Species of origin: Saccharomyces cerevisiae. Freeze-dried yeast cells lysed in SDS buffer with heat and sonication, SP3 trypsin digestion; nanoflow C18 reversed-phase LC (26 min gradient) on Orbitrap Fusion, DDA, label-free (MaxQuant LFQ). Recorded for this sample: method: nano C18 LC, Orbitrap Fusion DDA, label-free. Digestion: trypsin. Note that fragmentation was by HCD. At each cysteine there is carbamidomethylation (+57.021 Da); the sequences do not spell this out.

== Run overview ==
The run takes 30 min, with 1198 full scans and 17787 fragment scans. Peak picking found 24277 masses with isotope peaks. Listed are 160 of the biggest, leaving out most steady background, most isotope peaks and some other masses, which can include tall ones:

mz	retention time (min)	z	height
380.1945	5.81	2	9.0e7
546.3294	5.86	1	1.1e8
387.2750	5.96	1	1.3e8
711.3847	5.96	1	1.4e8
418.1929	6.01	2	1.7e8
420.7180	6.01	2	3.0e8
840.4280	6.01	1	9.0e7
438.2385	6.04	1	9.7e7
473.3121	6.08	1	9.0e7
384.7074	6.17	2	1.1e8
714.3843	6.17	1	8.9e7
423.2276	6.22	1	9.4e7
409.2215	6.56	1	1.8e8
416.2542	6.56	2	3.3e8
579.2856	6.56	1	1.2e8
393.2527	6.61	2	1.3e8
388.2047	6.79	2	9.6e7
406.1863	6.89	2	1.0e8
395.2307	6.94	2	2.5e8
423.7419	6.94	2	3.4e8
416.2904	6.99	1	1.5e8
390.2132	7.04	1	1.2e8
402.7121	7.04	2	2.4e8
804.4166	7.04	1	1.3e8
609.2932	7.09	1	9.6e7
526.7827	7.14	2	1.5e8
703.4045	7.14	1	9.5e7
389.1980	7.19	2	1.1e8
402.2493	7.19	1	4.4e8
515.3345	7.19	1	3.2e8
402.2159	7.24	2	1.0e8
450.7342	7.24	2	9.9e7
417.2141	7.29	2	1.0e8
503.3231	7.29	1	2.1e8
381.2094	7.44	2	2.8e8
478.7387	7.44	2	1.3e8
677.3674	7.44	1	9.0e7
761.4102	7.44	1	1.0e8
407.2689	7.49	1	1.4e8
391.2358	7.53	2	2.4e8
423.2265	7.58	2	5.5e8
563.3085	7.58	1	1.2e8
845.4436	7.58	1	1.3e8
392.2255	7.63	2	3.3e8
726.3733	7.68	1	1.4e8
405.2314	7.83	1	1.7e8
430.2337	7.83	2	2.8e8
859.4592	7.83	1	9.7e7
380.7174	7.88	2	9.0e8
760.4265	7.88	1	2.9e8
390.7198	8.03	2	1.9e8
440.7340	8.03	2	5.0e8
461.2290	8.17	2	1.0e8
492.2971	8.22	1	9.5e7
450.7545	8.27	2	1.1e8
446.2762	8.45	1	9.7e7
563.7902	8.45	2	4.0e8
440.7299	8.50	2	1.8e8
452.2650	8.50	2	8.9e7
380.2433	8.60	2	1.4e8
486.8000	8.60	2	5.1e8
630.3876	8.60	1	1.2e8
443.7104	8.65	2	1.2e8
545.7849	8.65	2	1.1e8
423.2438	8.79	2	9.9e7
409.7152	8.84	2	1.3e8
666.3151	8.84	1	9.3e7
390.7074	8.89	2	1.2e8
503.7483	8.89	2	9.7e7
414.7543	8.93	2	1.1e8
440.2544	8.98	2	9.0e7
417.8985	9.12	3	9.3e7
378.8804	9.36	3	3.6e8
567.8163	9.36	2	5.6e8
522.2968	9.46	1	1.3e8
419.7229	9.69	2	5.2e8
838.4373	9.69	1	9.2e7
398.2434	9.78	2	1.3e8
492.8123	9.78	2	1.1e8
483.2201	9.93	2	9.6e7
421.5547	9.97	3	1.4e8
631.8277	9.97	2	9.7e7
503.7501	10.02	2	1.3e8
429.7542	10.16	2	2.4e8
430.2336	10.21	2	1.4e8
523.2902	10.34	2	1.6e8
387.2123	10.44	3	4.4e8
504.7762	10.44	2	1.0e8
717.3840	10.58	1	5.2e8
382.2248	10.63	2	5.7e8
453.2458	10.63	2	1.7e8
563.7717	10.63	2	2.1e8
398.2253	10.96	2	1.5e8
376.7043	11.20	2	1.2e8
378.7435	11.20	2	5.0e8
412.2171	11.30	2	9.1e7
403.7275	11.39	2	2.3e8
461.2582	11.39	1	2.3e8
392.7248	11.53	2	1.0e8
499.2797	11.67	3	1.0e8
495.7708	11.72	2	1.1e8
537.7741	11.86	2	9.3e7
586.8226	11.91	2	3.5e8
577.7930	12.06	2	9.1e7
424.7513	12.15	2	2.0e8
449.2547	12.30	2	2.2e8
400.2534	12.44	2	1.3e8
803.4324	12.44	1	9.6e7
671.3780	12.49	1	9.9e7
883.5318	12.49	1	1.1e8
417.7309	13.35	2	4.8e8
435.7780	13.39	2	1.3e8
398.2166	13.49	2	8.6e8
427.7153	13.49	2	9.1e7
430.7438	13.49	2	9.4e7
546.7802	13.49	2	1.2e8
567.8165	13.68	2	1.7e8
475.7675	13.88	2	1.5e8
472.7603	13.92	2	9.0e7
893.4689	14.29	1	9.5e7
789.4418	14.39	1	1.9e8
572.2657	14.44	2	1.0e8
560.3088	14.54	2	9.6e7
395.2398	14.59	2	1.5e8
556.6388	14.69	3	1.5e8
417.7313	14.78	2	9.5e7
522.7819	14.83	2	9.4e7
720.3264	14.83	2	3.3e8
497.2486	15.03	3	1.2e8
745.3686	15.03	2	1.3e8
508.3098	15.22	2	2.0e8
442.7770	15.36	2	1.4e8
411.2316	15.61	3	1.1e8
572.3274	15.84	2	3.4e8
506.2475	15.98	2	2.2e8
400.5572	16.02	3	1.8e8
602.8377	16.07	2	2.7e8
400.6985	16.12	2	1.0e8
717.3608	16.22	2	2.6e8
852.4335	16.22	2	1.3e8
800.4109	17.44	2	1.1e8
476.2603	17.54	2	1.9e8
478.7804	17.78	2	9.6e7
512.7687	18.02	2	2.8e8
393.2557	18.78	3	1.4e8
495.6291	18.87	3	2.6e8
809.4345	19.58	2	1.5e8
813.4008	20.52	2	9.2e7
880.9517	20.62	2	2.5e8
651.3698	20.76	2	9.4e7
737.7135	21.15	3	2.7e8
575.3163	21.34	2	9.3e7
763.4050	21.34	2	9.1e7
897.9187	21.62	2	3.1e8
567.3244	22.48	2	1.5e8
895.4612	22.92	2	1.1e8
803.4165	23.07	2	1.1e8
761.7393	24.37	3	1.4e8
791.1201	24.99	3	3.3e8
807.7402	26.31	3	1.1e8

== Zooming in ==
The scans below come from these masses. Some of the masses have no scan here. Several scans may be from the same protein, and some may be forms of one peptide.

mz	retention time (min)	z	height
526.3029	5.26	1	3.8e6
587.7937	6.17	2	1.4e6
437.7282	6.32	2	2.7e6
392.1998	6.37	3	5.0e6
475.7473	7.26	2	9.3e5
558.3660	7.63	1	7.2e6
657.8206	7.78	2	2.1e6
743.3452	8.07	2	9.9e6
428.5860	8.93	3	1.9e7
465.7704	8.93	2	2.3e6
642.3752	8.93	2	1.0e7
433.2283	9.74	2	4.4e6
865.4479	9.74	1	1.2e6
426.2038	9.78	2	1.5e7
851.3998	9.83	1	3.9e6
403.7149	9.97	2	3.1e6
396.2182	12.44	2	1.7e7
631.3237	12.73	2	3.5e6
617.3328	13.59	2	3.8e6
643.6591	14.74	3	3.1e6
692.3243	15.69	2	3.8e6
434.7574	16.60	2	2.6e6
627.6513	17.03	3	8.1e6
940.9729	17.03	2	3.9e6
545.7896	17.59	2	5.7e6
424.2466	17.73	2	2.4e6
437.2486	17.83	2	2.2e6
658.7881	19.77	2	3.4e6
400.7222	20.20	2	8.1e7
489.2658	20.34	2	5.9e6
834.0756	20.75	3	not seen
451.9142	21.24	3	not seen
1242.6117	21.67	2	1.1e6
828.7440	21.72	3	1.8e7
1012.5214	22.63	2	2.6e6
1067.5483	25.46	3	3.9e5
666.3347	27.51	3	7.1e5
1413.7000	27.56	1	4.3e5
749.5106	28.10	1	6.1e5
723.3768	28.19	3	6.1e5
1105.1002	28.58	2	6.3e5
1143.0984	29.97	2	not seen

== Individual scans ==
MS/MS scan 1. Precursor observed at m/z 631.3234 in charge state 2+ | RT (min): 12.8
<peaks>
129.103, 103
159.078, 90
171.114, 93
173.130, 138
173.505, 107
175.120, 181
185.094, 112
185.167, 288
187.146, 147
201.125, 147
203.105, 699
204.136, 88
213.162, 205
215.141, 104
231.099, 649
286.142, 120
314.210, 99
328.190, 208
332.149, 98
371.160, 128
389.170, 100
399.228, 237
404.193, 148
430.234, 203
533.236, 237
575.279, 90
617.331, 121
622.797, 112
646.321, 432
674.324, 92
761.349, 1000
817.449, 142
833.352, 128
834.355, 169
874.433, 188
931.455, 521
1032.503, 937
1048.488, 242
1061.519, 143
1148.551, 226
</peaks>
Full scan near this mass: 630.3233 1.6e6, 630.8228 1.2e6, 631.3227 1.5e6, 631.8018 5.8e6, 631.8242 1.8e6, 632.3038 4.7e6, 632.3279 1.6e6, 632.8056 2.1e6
Fragment assignments:
y5	617.33
y7	817.45
y9	1061.52
y10	1148.55
b2	201.13
y1-H2O	129.10
a2	173.13
Candidate: ISDESINENLK, 90%

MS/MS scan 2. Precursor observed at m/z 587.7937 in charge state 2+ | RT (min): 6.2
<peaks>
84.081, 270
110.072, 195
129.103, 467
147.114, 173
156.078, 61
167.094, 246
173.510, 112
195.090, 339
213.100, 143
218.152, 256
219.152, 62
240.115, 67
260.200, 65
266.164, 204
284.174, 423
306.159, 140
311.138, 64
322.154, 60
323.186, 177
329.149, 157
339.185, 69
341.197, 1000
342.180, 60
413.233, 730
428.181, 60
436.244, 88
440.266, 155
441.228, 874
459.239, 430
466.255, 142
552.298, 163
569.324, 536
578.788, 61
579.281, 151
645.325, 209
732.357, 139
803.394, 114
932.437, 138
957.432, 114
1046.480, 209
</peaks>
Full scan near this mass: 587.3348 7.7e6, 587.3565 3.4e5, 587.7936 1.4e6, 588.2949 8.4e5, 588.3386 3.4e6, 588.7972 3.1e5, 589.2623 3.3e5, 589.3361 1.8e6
Fragment assignments:
y1	147.11
y2	218.15
y6	645.33
y7	732.36
y8	803.39
y9	932.44
y10	1046.48
b9	957.43
y1-H2O	129.10
prec-H2O++	578.79
prec-NH3++	579.28
imm K-NH3	84.08
Candidate: KNEASPNTDAK, 99%

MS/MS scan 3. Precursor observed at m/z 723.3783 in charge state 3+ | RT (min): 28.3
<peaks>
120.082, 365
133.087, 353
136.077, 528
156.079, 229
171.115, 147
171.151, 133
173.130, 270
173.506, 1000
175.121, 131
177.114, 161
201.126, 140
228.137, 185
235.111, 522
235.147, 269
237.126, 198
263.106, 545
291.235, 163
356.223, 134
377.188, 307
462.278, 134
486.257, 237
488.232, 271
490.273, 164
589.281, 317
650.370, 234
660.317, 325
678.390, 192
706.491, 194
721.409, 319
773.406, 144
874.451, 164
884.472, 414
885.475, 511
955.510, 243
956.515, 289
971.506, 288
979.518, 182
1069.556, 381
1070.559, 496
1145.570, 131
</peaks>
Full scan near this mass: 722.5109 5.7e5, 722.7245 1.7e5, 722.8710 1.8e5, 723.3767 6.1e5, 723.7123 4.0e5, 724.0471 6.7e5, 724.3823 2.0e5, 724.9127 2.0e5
Fragment assignments:
y1	156.08
y5	488.23
y6	589.28
y7	660.32
y8	773.41
y9	874.45
y10	971.51
y10++	486.26
y12	1145.57
b3	377.19
b4	490.27
a2	235.15
a4	462.28
imm F	120.08
imm Y	136.08
Candidate: YVNLLGVTYSSPTLATGFGAH, 99%

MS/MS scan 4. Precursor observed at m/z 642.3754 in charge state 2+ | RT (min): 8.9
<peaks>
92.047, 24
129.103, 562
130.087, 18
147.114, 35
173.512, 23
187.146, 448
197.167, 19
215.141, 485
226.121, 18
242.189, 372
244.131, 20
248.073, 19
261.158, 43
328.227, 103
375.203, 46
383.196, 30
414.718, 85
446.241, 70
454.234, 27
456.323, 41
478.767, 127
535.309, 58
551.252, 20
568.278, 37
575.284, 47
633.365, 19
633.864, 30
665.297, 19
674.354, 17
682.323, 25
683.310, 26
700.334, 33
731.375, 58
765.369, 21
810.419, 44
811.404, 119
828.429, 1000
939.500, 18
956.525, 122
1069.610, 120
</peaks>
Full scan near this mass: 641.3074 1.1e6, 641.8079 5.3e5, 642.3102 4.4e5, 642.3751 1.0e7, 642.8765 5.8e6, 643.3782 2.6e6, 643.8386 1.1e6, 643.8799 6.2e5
Fragment assignments:
y1	147.11
y2	261.16
y3	375.20
y4	446.24
y5	575.28
y6	674.35
y7	731.38
y8	828.43
y8++	414.72
y9	956.53
y9++	478.77
y10	1069.61
y10++	535.31
b2	215.14
b3	328.23
b4	456.32
y1-H2O	129.10
y1-NH3	130.09
y2-NH3	244.13
y8-H2O	810.42
y8-NH3	811.40
y9-NH3	939.50
a2	187.15
prec-H2O++	633.37
prec-NH3++	633.86
internal LK	242.19
internal PGVE	383.20
internal PGVEA	454.23
internal PGVEAN	568.28
Candidate: TILKPGVEANNK, 99%

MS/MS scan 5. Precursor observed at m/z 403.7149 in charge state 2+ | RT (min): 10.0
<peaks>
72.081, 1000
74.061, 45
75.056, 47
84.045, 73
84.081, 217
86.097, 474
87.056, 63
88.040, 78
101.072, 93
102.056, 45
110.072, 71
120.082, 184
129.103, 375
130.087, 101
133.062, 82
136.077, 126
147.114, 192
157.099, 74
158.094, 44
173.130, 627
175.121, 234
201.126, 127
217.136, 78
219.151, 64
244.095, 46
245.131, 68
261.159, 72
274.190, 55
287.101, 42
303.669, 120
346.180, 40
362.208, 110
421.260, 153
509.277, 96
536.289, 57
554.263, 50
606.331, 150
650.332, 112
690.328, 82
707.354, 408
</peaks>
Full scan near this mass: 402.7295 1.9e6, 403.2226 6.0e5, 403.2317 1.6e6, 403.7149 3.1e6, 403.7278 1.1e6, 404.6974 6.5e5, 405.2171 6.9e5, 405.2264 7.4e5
Fragment assignments:
y1	175.12
y2	274.19
y3	421.26
y4	536.29
y5	650.33
y6	707.35
b2	157.10
y1-NH3	158.09
y6-NH3	690.33
a2	129.10
internal GND	287.10
imm V	72.08
imm N	87.06
imm D	88.04
imm F	120.08
Candidate: VGNDFVR, 99%

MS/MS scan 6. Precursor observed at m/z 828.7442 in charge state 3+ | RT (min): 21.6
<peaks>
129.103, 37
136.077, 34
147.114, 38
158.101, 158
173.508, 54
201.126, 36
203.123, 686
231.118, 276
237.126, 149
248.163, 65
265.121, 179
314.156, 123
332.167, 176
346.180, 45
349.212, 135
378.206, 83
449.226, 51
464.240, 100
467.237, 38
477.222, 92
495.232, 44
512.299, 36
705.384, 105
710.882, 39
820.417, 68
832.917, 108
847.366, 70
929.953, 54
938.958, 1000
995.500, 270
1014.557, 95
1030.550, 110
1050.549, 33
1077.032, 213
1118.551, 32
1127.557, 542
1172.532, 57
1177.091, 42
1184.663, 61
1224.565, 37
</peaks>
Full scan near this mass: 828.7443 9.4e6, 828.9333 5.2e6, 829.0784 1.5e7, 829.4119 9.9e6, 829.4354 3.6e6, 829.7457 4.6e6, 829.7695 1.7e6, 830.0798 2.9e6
Fragment assignments:
y1	147.11
y2	248.16
y3	349.21
y4	464.24
y6	705.38
y7	820.42
y9	1030.55
y12++	710.88
y16++	938.96
y17++	995.50
y18++	1077.03
y19++	1127.56
y20++	1177.09
b2	231.12
b3	332.17
b4	495.23
b14++	832.92
y1-H2O	129.10
y16-H2O++	929.95
y19-H2O++	1118.55
b3-H2O	314.16
b4-H2O	477.22
a2	203.12
a4	467.24
internal VT	201.13
internal TY-CO	237.13
internal TY	265.12
internal TYL	378.21
imm Y	136.08
Candidate: MVTYLPDEDRYAPIDQIDTTK, 99%

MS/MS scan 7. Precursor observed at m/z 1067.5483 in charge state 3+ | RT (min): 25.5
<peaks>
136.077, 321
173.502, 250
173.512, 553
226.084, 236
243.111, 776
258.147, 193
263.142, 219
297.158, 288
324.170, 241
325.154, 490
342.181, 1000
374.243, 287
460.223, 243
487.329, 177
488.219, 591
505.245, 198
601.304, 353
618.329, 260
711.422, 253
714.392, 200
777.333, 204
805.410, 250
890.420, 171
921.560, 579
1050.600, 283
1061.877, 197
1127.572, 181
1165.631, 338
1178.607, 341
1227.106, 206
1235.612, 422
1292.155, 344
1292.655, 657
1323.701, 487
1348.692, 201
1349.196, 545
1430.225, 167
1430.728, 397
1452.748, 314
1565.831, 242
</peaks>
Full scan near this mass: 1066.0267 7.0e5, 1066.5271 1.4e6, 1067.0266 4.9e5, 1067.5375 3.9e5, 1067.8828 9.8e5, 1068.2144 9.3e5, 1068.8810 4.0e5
Fragment assignments:
y3	374.24
y4	487.33
y6	711.42
y8	921.56
y9	1050.60
y10	1165.63
y12	1323.70
y13	1452.75
y14	1565.83
y21++	1127.57
y23++	1235.61
y24++	1292.16
y25++	1348.69
y26++	1430.23
b2	243.11
b3	342.18
b4	505.25
b5	618.33
y2-NH3	258.15
y23-NH3++	1227.11
b2-NH3	226.08
b3-H2O	324.17
b3-NH3	325.15
b4-NH3	488.22
b5-NH3	601.30
b6-NH3	714.39
prec-NH3+++	1061.88
internal VY	263.14
imm Y	136.08
y24++ isotope	1292.66
y25++ isotope	1349.20
y26++ isotope	1430.73
Candidate: QNVYLLDTSSSADIQLESADEPISHIVQK, 99%

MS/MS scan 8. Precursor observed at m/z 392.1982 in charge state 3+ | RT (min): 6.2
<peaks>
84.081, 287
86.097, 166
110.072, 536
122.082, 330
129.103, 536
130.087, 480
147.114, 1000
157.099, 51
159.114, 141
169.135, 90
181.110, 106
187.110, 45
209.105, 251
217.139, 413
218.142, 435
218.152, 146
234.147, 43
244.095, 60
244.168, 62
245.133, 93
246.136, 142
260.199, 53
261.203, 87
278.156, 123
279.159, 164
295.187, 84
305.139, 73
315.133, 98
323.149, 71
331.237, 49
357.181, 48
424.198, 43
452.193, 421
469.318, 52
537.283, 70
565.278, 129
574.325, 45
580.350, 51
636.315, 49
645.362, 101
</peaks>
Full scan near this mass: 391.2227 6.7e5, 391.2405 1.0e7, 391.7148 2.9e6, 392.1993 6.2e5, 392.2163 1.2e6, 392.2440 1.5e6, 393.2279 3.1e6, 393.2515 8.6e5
Fragment assignments:
y1	147.11
y2	218.15
y1-H2O	129.10
y1-NH3	130.09
y4-NH3++	209.11
imm K-NH3	84.08
Candidate: KNEASPNTDAK, 60%

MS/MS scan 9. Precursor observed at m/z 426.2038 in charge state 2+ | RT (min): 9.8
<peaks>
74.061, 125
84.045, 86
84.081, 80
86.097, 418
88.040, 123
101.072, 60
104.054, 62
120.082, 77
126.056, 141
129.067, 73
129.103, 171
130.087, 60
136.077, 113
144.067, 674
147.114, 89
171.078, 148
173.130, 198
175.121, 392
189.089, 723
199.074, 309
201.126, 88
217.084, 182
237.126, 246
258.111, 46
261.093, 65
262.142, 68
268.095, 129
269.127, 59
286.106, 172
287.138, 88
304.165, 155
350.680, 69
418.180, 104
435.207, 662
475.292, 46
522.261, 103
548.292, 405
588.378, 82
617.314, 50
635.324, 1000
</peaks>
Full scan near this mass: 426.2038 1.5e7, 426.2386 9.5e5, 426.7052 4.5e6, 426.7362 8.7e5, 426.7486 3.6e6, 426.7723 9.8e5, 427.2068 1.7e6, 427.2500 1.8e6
Fragment assignments:
y1	175.12
y2	304.17
y3	435.21
y4	548.29
y5	635.32
b2	217.08
y2-NH3	287.14
y3-NH3	418.18
y5-H2O	617.31
b2-H2O	199.07
b3-H2O	286.11
a1	88.04
a2	189.09
internal SL-CO	173.13
internal SL	201.13
internal ME	261.09
imm T	74.06
imm E-H2O	84.05
imm L/I	86.10
imm M	104.05
Candidate: DTSLMER, 99%

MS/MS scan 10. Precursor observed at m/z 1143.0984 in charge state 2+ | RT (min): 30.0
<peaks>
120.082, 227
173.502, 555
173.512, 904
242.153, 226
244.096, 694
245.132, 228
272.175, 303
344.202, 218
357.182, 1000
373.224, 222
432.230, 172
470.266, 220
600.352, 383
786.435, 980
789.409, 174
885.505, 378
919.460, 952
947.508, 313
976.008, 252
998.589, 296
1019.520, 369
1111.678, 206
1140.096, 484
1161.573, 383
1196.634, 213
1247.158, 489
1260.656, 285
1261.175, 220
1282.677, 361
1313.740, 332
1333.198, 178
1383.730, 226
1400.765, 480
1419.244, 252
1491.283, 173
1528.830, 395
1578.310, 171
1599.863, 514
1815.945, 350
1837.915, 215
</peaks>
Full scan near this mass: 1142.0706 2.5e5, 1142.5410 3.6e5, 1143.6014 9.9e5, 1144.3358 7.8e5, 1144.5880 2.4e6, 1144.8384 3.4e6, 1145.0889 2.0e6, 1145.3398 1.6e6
Fragment assignments:
y2	272.18
y3	373.22
y5	600.35
y6	786.44
y7	885.51
y8	998.59
y9	1111.68
y11	1313.74
y12	1400.77
y13	1528.83
y14	1599.86
y16	1815.95
b2	244.10
b3	357.18
b4	470.27
y12-NH3	1383.73
Candidate: NELLSEAQSSDILVWNLTPR, 99%

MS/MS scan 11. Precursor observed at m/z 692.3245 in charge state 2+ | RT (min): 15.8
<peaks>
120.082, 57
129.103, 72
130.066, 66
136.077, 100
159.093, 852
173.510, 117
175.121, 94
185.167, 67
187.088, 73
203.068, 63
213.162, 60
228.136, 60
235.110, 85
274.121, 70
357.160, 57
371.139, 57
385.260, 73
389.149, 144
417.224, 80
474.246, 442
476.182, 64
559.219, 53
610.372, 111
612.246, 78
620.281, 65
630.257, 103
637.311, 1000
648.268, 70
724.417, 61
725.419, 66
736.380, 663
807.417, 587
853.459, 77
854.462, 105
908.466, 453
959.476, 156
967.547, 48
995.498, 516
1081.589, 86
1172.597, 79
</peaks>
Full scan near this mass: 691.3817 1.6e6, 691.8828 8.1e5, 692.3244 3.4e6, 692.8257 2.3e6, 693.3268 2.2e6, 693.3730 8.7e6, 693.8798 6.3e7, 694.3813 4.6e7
Fragment assignments:
y1	175.12
y4	417.22
y5	474.25
y6	637.31
y7	736.38
y8	807.42
y9	908.47
y10	995.50
b2	203.07
b3	389.15
b4	476.18
b6	648.27
y6-NH3	620.28
b3-H2O	371.14
b5-H2O	559.22
b6-H2O	630.26
internal WS	274.12
imm Y	136.08
imm W	159.09
Candidate: SDWSTAVYGGNAR, 99%

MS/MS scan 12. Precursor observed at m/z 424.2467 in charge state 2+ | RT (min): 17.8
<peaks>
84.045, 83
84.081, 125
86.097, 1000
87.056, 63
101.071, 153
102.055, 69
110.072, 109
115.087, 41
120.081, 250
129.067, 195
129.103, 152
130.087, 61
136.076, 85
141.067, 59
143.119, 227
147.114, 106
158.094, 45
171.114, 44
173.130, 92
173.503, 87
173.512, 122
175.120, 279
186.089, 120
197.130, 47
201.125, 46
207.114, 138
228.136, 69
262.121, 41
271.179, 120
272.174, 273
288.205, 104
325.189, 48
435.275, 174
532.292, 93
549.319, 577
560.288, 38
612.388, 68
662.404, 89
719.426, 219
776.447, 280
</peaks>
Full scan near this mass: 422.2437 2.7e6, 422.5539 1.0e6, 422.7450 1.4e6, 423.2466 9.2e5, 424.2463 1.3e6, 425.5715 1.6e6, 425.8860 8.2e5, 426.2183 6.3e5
Fragment assignments:
y1	175.12
y2	288.21
y3	435.28
y4	549.32
y5	662.40
y6	719.43
y7	776.45
b2	129.07
b3	186.09
b6	560.29
y2-NH3	271.18
y4-NH3	532.29
a2	101.07
a3	158.09
internal GL-CO	143.12
internal GL	171.11
internal LN	228.14
internal NF	262.12
imm L/I	86.10
imm N	87.06
imm F	120.08
Candidate: AGGLNFLR, 99%

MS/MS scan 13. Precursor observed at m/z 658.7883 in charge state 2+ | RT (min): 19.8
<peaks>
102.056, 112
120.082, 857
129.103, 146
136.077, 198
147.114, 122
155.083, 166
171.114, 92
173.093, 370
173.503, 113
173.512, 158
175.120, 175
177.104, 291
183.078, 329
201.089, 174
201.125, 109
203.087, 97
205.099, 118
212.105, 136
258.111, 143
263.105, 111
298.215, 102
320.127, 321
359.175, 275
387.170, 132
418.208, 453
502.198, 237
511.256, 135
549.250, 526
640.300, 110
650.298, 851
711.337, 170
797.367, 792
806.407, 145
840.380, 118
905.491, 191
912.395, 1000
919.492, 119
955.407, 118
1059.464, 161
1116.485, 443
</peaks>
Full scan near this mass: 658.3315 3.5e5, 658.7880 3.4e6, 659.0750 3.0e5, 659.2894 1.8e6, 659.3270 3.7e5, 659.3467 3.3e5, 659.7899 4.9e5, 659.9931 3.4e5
Fragment assignments:
y1	175.12
y4	418.21
y5	549.25
y6	650.30
y7	797.37
y8	912.40
y9	1059.46
y10	1116.49
b2	201.09
b3	258.11
b2-H2O	183.08
b4-H2O	387.17
b5-H2O	502.20
a1	102.06
a2	173.09
internal GF-CO	177.10
internal GF	205.10
internal FD	263.11
internal GFD	320.13
imm F	120.08
Candidate: EAGFDFTMGGER, 99%

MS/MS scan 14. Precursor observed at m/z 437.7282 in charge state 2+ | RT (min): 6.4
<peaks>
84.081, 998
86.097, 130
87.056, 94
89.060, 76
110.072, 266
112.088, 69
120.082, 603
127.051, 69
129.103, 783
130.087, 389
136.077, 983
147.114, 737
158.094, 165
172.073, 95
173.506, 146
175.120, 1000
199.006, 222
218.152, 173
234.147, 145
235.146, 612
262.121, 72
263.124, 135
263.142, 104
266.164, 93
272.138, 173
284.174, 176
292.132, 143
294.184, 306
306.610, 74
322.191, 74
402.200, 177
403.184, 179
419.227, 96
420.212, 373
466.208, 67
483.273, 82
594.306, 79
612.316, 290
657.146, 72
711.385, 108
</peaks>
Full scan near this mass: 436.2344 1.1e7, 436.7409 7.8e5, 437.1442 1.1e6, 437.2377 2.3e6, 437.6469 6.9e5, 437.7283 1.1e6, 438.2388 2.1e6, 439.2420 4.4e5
Fragment assignments:
y1	147.11
y2	284.17
y4	483.27
y5	612.32
y6	711.39
b2	263.14
y1-H2O	129.10
y1-NH3	130.09
y2-H2O	266.16
y5-H2O	594.31
a2	235.15
internal EAQH	466.21
imm K-NH3	84.08
imm H	110.07
imm Y	136.08
Candidate: YVEAQHK, 99%

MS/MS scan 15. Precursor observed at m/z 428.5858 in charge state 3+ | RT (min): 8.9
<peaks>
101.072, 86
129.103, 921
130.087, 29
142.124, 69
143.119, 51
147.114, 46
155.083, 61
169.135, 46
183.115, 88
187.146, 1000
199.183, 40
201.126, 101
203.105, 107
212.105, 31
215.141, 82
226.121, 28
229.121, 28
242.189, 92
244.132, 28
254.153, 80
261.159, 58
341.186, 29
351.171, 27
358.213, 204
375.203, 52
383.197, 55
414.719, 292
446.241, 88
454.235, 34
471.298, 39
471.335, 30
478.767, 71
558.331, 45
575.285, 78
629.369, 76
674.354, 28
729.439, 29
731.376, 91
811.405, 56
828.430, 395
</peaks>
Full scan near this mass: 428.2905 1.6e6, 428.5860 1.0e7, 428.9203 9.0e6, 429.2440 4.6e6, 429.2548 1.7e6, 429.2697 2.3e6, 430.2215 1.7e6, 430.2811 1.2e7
Same neutral mass as scan 4, at another charge and at about the same time. Recurring here: scan 4's y3, y4, y5, y6, y7, y8, y8++ and y9++.
Fragment assignments:
y1	147.11
y2	261.16
y3	375.20
y4	446.24
y5	575.29
y6	674.35
y7	731.38
y8	828.43
y8++	414.72
y9++	478.77
b2	215.14
y1-H2O	129.10
y1-NH3	130.09
y2-NH3	244.13
y8-NH3	811.41
a2	187.15
internal PG	155.08
internal VE-CO	201.13
internal VE	229.12
internal LK	242.19
internal PGV	254.15
internal PGVE	383.20
internal PGVEA	454.24
Candidate: TILKPGVEANNK, 99%

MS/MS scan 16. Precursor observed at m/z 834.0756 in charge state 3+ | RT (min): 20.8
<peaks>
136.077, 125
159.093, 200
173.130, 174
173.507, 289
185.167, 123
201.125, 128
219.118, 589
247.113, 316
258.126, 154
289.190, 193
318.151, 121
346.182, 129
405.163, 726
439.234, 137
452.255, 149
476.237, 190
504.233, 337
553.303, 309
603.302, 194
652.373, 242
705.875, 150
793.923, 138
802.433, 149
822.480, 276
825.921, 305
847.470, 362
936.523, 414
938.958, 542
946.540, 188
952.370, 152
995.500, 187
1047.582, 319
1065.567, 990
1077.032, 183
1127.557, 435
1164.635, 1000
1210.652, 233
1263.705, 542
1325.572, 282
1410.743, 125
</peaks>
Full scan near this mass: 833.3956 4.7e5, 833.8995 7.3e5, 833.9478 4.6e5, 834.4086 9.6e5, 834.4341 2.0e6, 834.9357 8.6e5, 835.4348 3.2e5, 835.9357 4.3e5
Against scan 6, the neutral mass is about 15.99 Da heavier. The peaks in common include that scan's y16++, y17++, y18++ and y19++. Moved by the same mass: that scan's b2 to 247.11.
Fragment assignments:
y16++	938.96
y17++	995.50
y18++	1077.03
y19++	1127.56
b2	247.11
a2	219.12
imm Y	136.08
Candidate: M[Oxidation]VTYLPDEDRYAPIDQIDTTK, 60%

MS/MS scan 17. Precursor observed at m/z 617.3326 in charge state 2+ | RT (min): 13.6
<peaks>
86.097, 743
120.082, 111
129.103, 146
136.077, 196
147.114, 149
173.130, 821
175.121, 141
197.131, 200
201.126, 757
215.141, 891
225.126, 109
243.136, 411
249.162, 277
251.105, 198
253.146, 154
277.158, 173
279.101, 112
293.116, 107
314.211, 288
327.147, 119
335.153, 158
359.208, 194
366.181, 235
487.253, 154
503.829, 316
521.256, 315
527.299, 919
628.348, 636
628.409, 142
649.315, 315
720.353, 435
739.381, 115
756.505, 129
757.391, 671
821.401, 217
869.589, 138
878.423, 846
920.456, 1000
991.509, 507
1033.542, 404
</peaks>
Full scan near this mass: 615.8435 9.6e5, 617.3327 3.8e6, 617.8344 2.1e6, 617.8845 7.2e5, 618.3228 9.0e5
Fragment assignments:
y1	175.12
y3	359.21
y5	527.30
y6	628.35
y7	757.39
y8	920.46
y9	1033.54
b2	201.13
b3	314.21
y7-H2O	739.38
a2	173.13
internal IY-CO	249.16
internal IY	277.16
internal YE	293.12
imm L/I	86.10
imm Y	136.08
Candidate: SIIYETPAPSR, 99%

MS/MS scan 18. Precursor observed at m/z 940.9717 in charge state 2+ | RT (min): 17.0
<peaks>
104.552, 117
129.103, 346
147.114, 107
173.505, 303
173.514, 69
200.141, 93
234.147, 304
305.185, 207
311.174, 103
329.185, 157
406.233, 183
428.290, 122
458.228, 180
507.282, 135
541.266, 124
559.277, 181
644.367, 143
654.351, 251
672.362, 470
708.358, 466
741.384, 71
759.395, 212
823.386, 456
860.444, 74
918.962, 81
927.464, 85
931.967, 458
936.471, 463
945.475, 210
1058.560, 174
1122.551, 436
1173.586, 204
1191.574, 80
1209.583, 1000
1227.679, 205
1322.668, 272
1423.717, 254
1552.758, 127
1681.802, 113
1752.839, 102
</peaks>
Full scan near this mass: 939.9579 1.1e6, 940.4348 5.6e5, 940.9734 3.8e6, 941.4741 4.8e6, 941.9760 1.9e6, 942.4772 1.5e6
Fragment assignments:
y1	147.11
y2	234.15
y3	305.19
y4	406.23
y5	507.28
y7	708.36
y8	823.39
y9	936.47
y10	1122.55
y11	1209.58
y12	1322.67
y13	1423.72
y14	1552.76
y15	1681.80
y16	1752.84
b2	200.14
b3	329.19
b4	458.23
b5	559.28
b6	672.36
b7	759.40
b8	945.48
b9	1058.56
b10	1173.59
y1-H2O	129.10
y11-H2O	1191.57
b3-H2O	311.17
b5-H2O	541.27
b6-H2O	654.35
b7-H2O	741.38
b8-H2O	927.46
a6	644.37
prec-H2O++	931.97
Candidate: KAEETISWLDSNTTASK, 99%

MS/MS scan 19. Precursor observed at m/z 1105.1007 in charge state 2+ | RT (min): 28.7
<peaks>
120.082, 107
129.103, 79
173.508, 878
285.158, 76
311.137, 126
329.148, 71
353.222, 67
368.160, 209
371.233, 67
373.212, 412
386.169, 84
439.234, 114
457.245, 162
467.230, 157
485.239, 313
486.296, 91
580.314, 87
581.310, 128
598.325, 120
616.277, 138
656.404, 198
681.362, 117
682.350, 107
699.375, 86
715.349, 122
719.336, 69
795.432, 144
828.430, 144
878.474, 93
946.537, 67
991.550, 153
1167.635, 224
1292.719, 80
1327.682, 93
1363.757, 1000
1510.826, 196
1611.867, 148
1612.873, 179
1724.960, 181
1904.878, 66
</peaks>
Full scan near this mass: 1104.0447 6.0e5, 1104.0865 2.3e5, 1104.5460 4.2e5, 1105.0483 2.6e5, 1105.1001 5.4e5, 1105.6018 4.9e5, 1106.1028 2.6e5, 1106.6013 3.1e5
Fragment assignments:
y3	373.21
y4	486.30
y6	656.40
y11	1167.64
y13	1363.76
y14	1510.83
y15	1611.87
y16	1724.96
b3	329.15
b4	386.17
b5	485.24
b6	598.33
b7	699.38
y1-H2O	129.10
b3-H2O	311.14
b4-H2O	368.16
b5-H2O	467.23
b6-H2O	580.31
b7-H2O	681.36
b7-NH3	682.35
b8-H2O	828.43
a5	457.25
internal QGV	285.16
internal GVIT	371.23
imm F	120.08
y15 isotope	1612.87
Candidate: EAQGVITFPVPIDADGIIPEK, 99%

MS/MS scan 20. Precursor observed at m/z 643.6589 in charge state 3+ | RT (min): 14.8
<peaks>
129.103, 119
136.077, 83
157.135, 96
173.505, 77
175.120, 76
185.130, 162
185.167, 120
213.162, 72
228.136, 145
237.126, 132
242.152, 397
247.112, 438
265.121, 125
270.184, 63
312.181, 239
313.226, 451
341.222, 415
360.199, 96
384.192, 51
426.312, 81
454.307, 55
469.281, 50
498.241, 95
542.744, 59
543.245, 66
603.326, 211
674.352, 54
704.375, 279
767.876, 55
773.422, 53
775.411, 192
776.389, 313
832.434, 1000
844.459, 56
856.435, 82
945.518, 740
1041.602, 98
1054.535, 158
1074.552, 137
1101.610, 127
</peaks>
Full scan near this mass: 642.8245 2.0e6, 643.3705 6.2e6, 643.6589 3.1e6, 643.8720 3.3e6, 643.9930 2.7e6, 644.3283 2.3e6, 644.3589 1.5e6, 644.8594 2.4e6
Fragment assignments:
y1	175.12
y2	312.18
y4	498.24
y8	856.44
y10	1054.54
y15++	776.39
b2	265.12
y15-NH3++	767.88
b2-H2O	247.11
b3-H2O	360.20
a2	237.13
internal PTGQ	384.19
imm Y	136.08
Candidate: YTIPTGQNPTGTSIADHR, 90%

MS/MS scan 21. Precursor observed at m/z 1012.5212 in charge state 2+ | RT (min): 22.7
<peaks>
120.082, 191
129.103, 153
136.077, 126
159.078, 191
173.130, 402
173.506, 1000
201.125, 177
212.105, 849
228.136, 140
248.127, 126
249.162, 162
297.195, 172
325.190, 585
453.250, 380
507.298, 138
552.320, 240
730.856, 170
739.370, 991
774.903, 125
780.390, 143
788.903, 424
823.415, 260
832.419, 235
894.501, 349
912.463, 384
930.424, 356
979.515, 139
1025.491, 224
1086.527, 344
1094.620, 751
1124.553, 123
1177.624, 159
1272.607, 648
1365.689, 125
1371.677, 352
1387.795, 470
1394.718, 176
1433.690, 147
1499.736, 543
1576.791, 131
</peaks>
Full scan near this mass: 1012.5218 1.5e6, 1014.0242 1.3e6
Fragment assignments:
y3	248.13
y10	930.42
y11	1086.53
y12	1272.61
y13	1371.68
y14	1499.74
y17++	912.46
b2	201.13
b9	1094.62
b14++	774.90
b5-H2O	507.30
a2	173.13
internal LPN	325.19
internal PNIQ	453.25
internal PNIQV	552.32
Candidate: SLPNIQVWRPADGNEVSAA, 90%

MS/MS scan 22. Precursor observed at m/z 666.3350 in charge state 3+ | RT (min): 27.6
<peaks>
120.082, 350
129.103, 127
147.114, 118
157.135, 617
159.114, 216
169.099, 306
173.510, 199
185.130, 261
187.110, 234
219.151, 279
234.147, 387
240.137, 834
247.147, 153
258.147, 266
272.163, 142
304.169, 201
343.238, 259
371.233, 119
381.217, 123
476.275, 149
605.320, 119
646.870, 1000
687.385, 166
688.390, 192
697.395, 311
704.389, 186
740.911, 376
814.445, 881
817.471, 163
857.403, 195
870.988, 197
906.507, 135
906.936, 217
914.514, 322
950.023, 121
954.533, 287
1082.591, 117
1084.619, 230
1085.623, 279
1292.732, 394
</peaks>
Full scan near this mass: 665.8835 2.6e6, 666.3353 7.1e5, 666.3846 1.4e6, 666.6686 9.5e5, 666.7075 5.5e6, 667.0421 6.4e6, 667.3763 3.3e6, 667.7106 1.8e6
Fragment assignments:
y1	147.11
y2	234.15
y3	381.22
y15++	857.40
y16++	906.94
b2	185.13
y1-H2O	129.10
a2	157.14
imm F	120.08
Candidate: ALVDMGMLKDDANEIFSK, 90%

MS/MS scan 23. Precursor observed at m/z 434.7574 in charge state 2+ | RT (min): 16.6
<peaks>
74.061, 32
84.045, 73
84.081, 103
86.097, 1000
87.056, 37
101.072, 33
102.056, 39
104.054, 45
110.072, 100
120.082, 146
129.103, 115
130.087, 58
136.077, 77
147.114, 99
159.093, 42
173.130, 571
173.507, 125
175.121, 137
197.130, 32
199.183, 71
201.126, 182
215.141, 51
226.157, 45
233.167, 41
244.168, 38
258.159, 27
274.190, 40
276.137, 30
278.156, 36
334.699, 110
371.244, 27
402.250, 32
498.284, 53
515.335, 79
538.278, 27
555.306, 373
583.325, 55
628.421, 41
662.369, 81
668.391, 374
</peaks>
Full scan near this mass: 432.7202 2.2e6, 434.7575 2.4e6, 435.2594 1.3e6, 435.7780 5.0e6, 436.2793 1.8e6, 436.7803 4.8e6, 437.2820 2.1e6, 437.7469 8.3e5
Fragment assignments:
y1	175.12
y2	274.19
y4	498.28
y5	555.31
y5++	278.16
y6	668.39
y6++	334.70
b2	201.13
y5-NH3	538.28
a2	173.13
imm L/I	86.10
imm H	110.07
Candidate: SLLGSHVR, 98%

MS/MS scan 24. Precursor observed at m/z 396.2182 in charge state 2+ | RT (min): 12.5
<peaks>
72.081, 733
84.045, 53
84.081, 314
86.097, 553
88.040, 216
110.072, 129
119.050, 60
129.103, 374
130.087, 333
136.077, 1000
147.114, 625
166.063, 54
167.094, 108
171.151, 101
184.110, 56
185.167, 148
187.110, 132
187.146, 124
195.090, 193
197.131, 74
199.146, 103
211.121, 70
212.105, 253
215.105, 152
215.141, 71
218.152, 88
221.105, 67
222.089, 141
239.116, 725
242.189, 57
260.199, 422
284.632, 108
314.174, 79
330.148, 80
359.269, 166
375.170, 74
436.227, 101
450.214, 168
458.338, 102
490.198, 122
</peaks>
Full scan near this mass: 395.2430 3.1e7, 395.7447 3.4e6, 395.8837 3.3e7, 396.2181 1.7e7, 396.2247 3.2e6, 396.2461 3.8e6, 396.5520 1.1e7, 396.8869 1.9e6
Fragment assignments: none made
Candidate: no peptide assigned

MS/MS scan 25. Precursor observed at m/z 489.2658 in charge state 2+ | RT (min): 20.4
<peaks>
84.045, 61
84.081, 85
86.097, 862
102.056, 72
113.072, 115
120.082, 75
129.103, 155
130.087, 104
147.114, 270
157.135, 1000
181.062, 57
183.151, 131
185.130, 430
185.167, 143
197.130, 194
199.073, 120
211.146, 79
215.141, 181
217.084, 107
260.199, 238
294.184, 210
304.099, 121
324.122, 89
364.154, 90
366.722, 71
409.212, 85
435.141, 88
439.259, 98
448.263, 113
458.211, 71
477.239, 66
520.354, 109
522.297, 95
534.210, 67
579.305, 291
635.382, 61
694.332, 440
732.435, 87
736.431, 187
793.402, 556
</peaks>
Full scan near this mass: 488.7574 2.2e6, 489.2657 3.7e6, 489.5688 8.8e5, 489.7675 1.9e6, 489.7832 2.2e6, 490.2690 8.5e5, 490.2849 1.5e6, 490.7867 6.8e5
Fragment assignments:
y1	147.11
y2	260.20
y4	448.26
y5	579.31
y6	694.33
y7	793.40
b2	185.13
y1-H2O	129.10
y1-NH3	130.09
a2	157.14
internal DMG	304.10
internal DMGM	435.14
imm K-NH3	84.08
imm L/I	86.10
Candidate: ALVDMGMLK, 99%

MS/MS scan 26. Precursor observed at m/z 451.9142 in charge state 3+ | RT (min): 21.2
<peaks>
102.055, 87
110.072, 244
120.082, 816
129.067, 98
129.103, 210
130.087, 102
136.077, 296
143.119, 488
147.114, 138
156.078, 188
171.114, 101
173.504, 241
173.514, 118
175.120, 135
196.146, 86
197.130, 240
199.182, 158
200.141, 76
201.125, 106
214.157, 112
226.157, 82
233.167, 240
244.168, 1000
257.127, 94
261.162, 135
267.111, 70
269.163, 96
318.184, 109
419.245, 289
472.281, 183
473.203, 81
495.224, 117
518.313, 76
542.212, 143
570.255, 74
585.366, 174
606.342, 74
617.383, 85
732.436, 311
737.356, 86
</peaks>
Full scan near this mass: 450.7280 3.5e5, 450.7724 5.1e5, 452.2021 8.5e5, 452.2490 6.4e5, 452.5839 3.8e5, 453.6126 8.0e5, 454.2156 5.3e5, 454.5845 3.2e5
Fragment assignments:
y1	175.12
y3	419.25
y4	518.31
y5	617.38
b2	267.11
b4	495.22
b6	737.36
imm E	102.06
imm H	110.07
imm F	120.08
Candidate: HELDIEVVPFR, 99%

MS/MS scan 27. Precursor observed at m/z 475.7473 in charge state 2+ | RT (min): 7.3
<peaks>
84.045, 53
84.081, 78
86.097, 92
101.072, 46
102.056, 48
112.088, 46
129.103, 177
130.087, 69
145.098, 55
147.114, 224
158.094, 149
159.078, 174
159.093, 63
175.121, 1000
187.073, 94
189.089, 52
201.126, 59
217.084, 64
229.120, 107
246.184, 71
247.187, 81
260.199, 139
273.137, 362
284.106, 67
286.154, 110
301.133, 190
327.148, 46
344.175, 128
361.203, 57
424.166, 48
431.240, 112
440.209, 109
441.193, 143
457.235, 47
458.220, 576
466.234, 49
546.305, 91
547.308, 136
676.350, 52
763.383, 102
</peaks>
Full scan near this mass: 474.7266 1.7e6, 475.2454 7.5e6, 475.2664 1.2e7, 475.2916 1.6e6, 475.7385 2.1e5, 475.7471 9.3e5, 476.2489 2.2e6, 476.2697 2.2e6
Fragment assignments:
y1	147.11
y1-H2O	129.10
y1-NH3	130.09
a2	145.10
imm Q-NH3	84.05
imm K-NH3	84.08
imm L/I	86.10
imm Q	101.07
Candidate: ATDTSQLSK, 60%

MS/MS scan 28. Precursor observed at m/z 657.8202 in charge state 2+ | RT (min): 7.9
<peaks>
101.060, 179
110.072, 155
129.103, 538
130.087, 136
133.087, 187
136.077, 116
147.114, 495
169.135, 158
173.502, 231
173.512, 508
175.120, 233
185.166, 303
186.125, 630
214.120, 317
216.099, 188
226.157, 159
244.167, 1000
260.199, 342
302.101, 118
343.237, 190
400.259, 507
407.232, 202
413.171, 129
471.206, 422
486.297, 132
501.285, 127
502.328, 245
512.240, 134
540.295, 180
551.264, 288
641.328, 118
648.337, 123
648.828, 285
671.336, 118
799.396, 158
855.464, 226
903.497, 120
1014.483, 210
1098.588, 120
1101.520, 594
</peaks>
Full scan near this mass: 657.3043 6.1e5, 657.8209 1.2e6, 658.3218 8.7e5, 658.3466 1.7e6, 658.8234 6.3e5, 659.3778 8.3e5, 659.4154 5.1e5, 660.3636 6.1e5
Fragment assignments:
y1	175.12
y4	540.30
y5	671.34
y6	799.40
y8	1014.48
y9	1101.52
y9++	551.26
b2	214.12
a2	186.13
imm H	110.07
Candidate: NVSSQQMHEVR, 99%

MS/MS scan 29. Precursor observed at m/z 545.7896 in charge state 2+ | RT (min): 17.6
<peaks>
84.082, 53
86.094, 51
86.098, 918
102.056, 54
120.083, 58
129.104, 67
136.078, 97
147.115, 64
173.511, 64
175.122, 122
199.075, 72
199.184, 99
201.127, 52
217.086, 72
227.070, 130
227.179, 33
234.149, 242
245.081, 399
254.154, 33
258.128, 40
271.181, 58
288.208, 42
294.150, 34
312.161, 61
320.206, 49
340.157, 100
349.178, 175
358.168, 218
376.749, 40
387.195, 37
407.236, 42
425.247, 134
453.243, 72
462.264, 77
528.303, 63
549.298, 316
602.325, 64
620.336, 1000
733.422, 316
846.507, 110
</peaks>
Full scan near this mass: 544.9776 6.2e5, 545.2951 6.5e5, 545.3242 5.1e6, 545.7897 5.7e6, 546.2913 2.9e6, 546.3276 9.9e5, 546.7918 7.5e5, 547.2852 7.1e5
Fragment assignments:
y1	147.12
y2	234.15
y3	349.18
y4	462.26
y5	549.30
y6	620.34
y7	733.42
y8	846.51
b2	245.08
b3	358.17
y1-H2O	129.10
y6-H2O	602.33
b2-H2O	227.07
b3-H2O	340.16
b4-H2O	453.24
a1	102.06
a2	217.09
internal LI-CO	199.18
internal SI	201.13
internal LI	227.18
internal ASID	387.20
imm K-NH3	84.08
imm L/I	86.10
Candidate: EDLIASIDSK, 99%

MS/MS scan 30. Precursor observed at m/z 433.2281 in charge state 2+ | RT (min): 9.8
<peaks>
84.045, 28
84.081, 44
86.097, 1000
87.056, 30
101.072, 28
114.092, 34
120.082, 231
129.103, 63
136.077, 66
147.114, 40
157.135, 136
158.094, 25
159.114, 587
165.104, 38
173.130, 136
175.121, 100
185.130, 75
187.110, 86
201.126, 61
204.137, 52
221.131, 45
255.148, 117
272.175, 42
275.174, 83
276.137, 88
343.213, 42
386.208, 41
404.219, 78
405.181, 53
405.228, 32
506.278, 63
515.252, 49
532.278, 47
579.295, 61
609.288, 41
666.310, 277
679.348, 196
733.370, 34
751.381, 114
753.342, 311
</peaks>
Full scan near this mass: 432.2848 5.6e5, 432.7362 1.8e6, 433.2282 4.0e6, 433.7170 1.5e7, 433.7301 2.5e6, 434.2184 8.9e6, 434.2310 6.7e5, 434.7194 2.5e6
Fragment assignments:
y1	147.11
y2	204.14
y3	275.17
y4	404.22
y5	532.28
y6	679.35
b2	187.11
y1-H2O	129.10
y4-H2O	386.21
y5-NH3	515.25
a2	159.11
internal FQE	405.18
imm E-H2O	84.05
imm K-NH3	84.08
imm Q	101.07
imm F	120.08
Candidate: SVFQEAGK, 99%

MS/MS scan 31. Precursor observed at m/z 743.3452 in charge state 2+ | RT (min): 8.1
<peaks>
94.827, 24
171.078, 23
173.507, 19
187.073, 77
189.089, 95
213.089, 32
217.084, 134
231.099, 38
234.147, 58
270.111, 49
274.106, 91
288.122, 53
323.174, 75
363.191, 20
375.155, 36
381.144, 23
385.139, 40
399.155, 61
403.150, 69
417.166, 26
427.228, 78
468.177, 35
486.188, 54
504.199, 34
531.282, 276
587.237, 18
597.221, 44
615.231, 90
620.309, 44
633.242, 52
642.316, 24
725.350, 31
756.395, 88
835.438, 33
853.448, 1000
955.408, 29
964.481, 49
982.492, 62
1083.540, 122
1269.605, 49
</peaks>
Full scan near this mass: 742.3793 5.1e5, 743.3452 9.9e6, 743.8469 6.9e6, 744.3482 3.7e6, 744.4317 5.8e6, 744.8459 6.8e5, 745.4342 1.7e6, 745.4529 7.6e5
Fragment assignments:
y2	234.15
y3	363.19
y5	531.28
y7	756.40
y8	853.45
y8++	427.23
y9	982.49
y10	1083.54
y12	1269.61
b2	217.08
b3	274.11
b4	403.15
b5	504.20
b6	633.24
b9	955.41
y6-NH3	642.32
y8-H2O	835.44
y9-H2O	964.48
b4-H2O	385.14
b5-H2O	486.19
b6-H2O	615.23
a2	189.09
a4	375.16
internal EG	187.07
internal ET-H2O	213.09
internal ET	231.10
internal GET-H2O	270.11
internal GET	288.12
internal PPQ	323.17
internal EGET	417.17
internal PPQPAE	620.31
Candidate: SEGETEPPQPAESK, 99%

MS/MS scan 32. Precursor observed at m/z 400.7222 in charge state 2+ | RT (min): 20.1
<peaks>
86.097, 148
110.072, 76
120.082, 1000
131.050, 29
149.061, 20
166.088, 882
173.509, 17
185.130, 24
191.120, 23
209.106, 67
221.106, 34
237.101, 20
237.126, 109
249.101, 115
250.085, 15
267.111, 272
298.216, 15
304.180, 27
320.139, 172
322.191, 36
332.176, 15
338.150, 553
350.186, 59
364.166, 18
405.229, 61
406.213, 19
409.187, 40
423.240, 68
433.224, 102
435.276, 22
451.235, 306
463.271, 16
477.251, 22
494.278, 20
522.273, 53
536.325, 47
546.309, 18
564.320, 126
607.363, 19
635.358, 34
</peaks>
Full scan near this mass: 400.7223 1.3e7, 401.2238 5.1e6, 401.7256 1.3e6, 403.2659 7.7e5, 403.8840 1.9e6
Fragment assignments: none made
Candidate: unidentified

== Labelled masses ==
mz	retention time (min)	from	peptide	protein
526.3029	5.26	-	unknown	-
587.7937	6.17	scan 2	KNEASPNTDAK	PFK1
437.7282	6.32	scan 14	YVEAQHK	RPL7A (or a close relative)
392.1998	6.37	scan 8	KNEASPNTDAK (uncertain)	PFK1, if the peptide is right
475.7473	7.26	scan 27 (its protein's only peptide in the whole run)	ATDTSQLSK (uncertain)	CMK1, if the peptide is right (rests on one peptide)
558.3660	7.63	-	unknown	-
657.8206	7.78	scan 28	NVSSQQMHEVR	RPP0
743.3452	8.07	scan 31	SEGETEPPQPAESK	ARO8
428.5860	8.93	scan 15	TILKPGVEANNK	TKL1
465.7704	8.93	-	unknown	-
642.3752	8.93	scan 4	TILKPGVEANNK	TKL1
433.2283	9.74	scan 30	SVFQEAGK	REE1
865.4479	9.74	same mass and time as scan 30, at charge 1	SVFQEAGK	REE1
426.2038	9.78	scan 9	DTSLMER	VMA1
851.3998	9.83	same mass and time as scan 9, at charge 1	DTSLMER	VMA1
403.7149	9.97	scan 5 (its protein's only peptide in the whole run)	VGNDFVR	PDR12 (or a close relative) (rests on one peptide)
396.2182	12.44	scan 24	unknown	-
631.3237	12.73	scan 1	ISDESINENLK	MYO3
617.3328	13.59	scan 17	SIIYETPAPSR	ILV6
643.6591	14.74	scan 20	YTIPTGQNPTGTSIADHR	ARO8
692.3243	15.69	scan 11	SDWSTAVYGGNAR	REE1
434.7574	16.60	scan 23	SLLGSHVR	VMA1
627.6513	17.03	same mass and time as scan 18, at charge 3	KAEETISWLDSNTTASK	SSA1
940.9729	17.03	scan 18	KAEETISWLDSNTTASK	SSA1
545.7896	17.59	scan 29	EDLIASIDSK	LYS9
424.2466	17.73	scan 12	AGGLNFLR	DLD3
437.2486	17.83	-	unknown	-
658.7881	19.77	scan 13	EAGFDFTMGGER	ADE3
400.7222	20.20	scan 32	unknown	-
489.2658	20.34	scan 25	ALVDMGMLK	LYS9
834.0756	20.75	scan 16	M[Oxidation]VTYLPDEDRYAPIDQIDTTK (uncertain)	MET3, if the peptide is right
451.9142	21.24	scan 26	HELDIEVVPFR	MET3
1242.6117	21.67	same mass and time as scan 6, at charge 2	MVTYLPDEDRYAPIDQIDTTK	MET3
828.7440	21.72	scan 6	MVTYLPDEDRYAPIDQIDTTK	MET3
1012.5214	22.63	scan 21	SLPNIQVWRPADGNEVSAA	TKL1
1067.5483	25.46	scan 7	QNVYLLDTSSSADIQLESADEPISHIVQK	MET3
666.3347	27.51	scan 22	ALVDMGMLKDDANEIFSK	LYS9
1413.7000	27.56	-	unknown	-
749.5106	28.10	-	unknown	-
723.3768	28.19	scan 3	YVNLLGVTYSSPTLATGFGAH	PRE4
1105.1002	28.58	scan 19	EAQGVITFPVPIDADGIIPEK	ARO8
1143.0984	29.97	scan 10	NELLSEAQSSDILVWNLTPR	MET3

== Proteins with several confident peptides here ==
- Scans 4, 15 and 21: 2 peptides of Transketolase 1 (TKL1, P23254). These scans cover residues 300-311 and 492-510 of its 680 residues.
- Scans 6, 7, 10 and 26: 4 peptides of Sulfate adenylyltransferase (MET3, P08536). These scans cover residues 21-40, 319-350 and 470-498 of its 511 residues. Scan 16 may belong here too.
- Scans 9 and 23: 2 peptides of V-type proton ATPase catalytic subunit A (VMA1, P17255). These scans cover residues 448-455 and 515-521 of its 1071 residues.
- Scans 11 and 30: 2 peptides of Regulation of enolase protein 1 (REE1, P40893). These scans cover residues 20-27 and 113-125 of its 198 residues.
- Scans 19, 20 and 31: 3 peptides of Aromatic/aminoadipate aminotransferase 1 (ARO8, P53090). These scans cover residues 174-194, 213-230 and 446-459 of its 500 residues.
- Scans 22, 25 and 29: 3 peptides of Saccharopine dehydrogenase [NADP(+), L-glutamate-forming] (LYS9, P38999). These scans cover residues 256-273 and 293-302 of its 446 residues.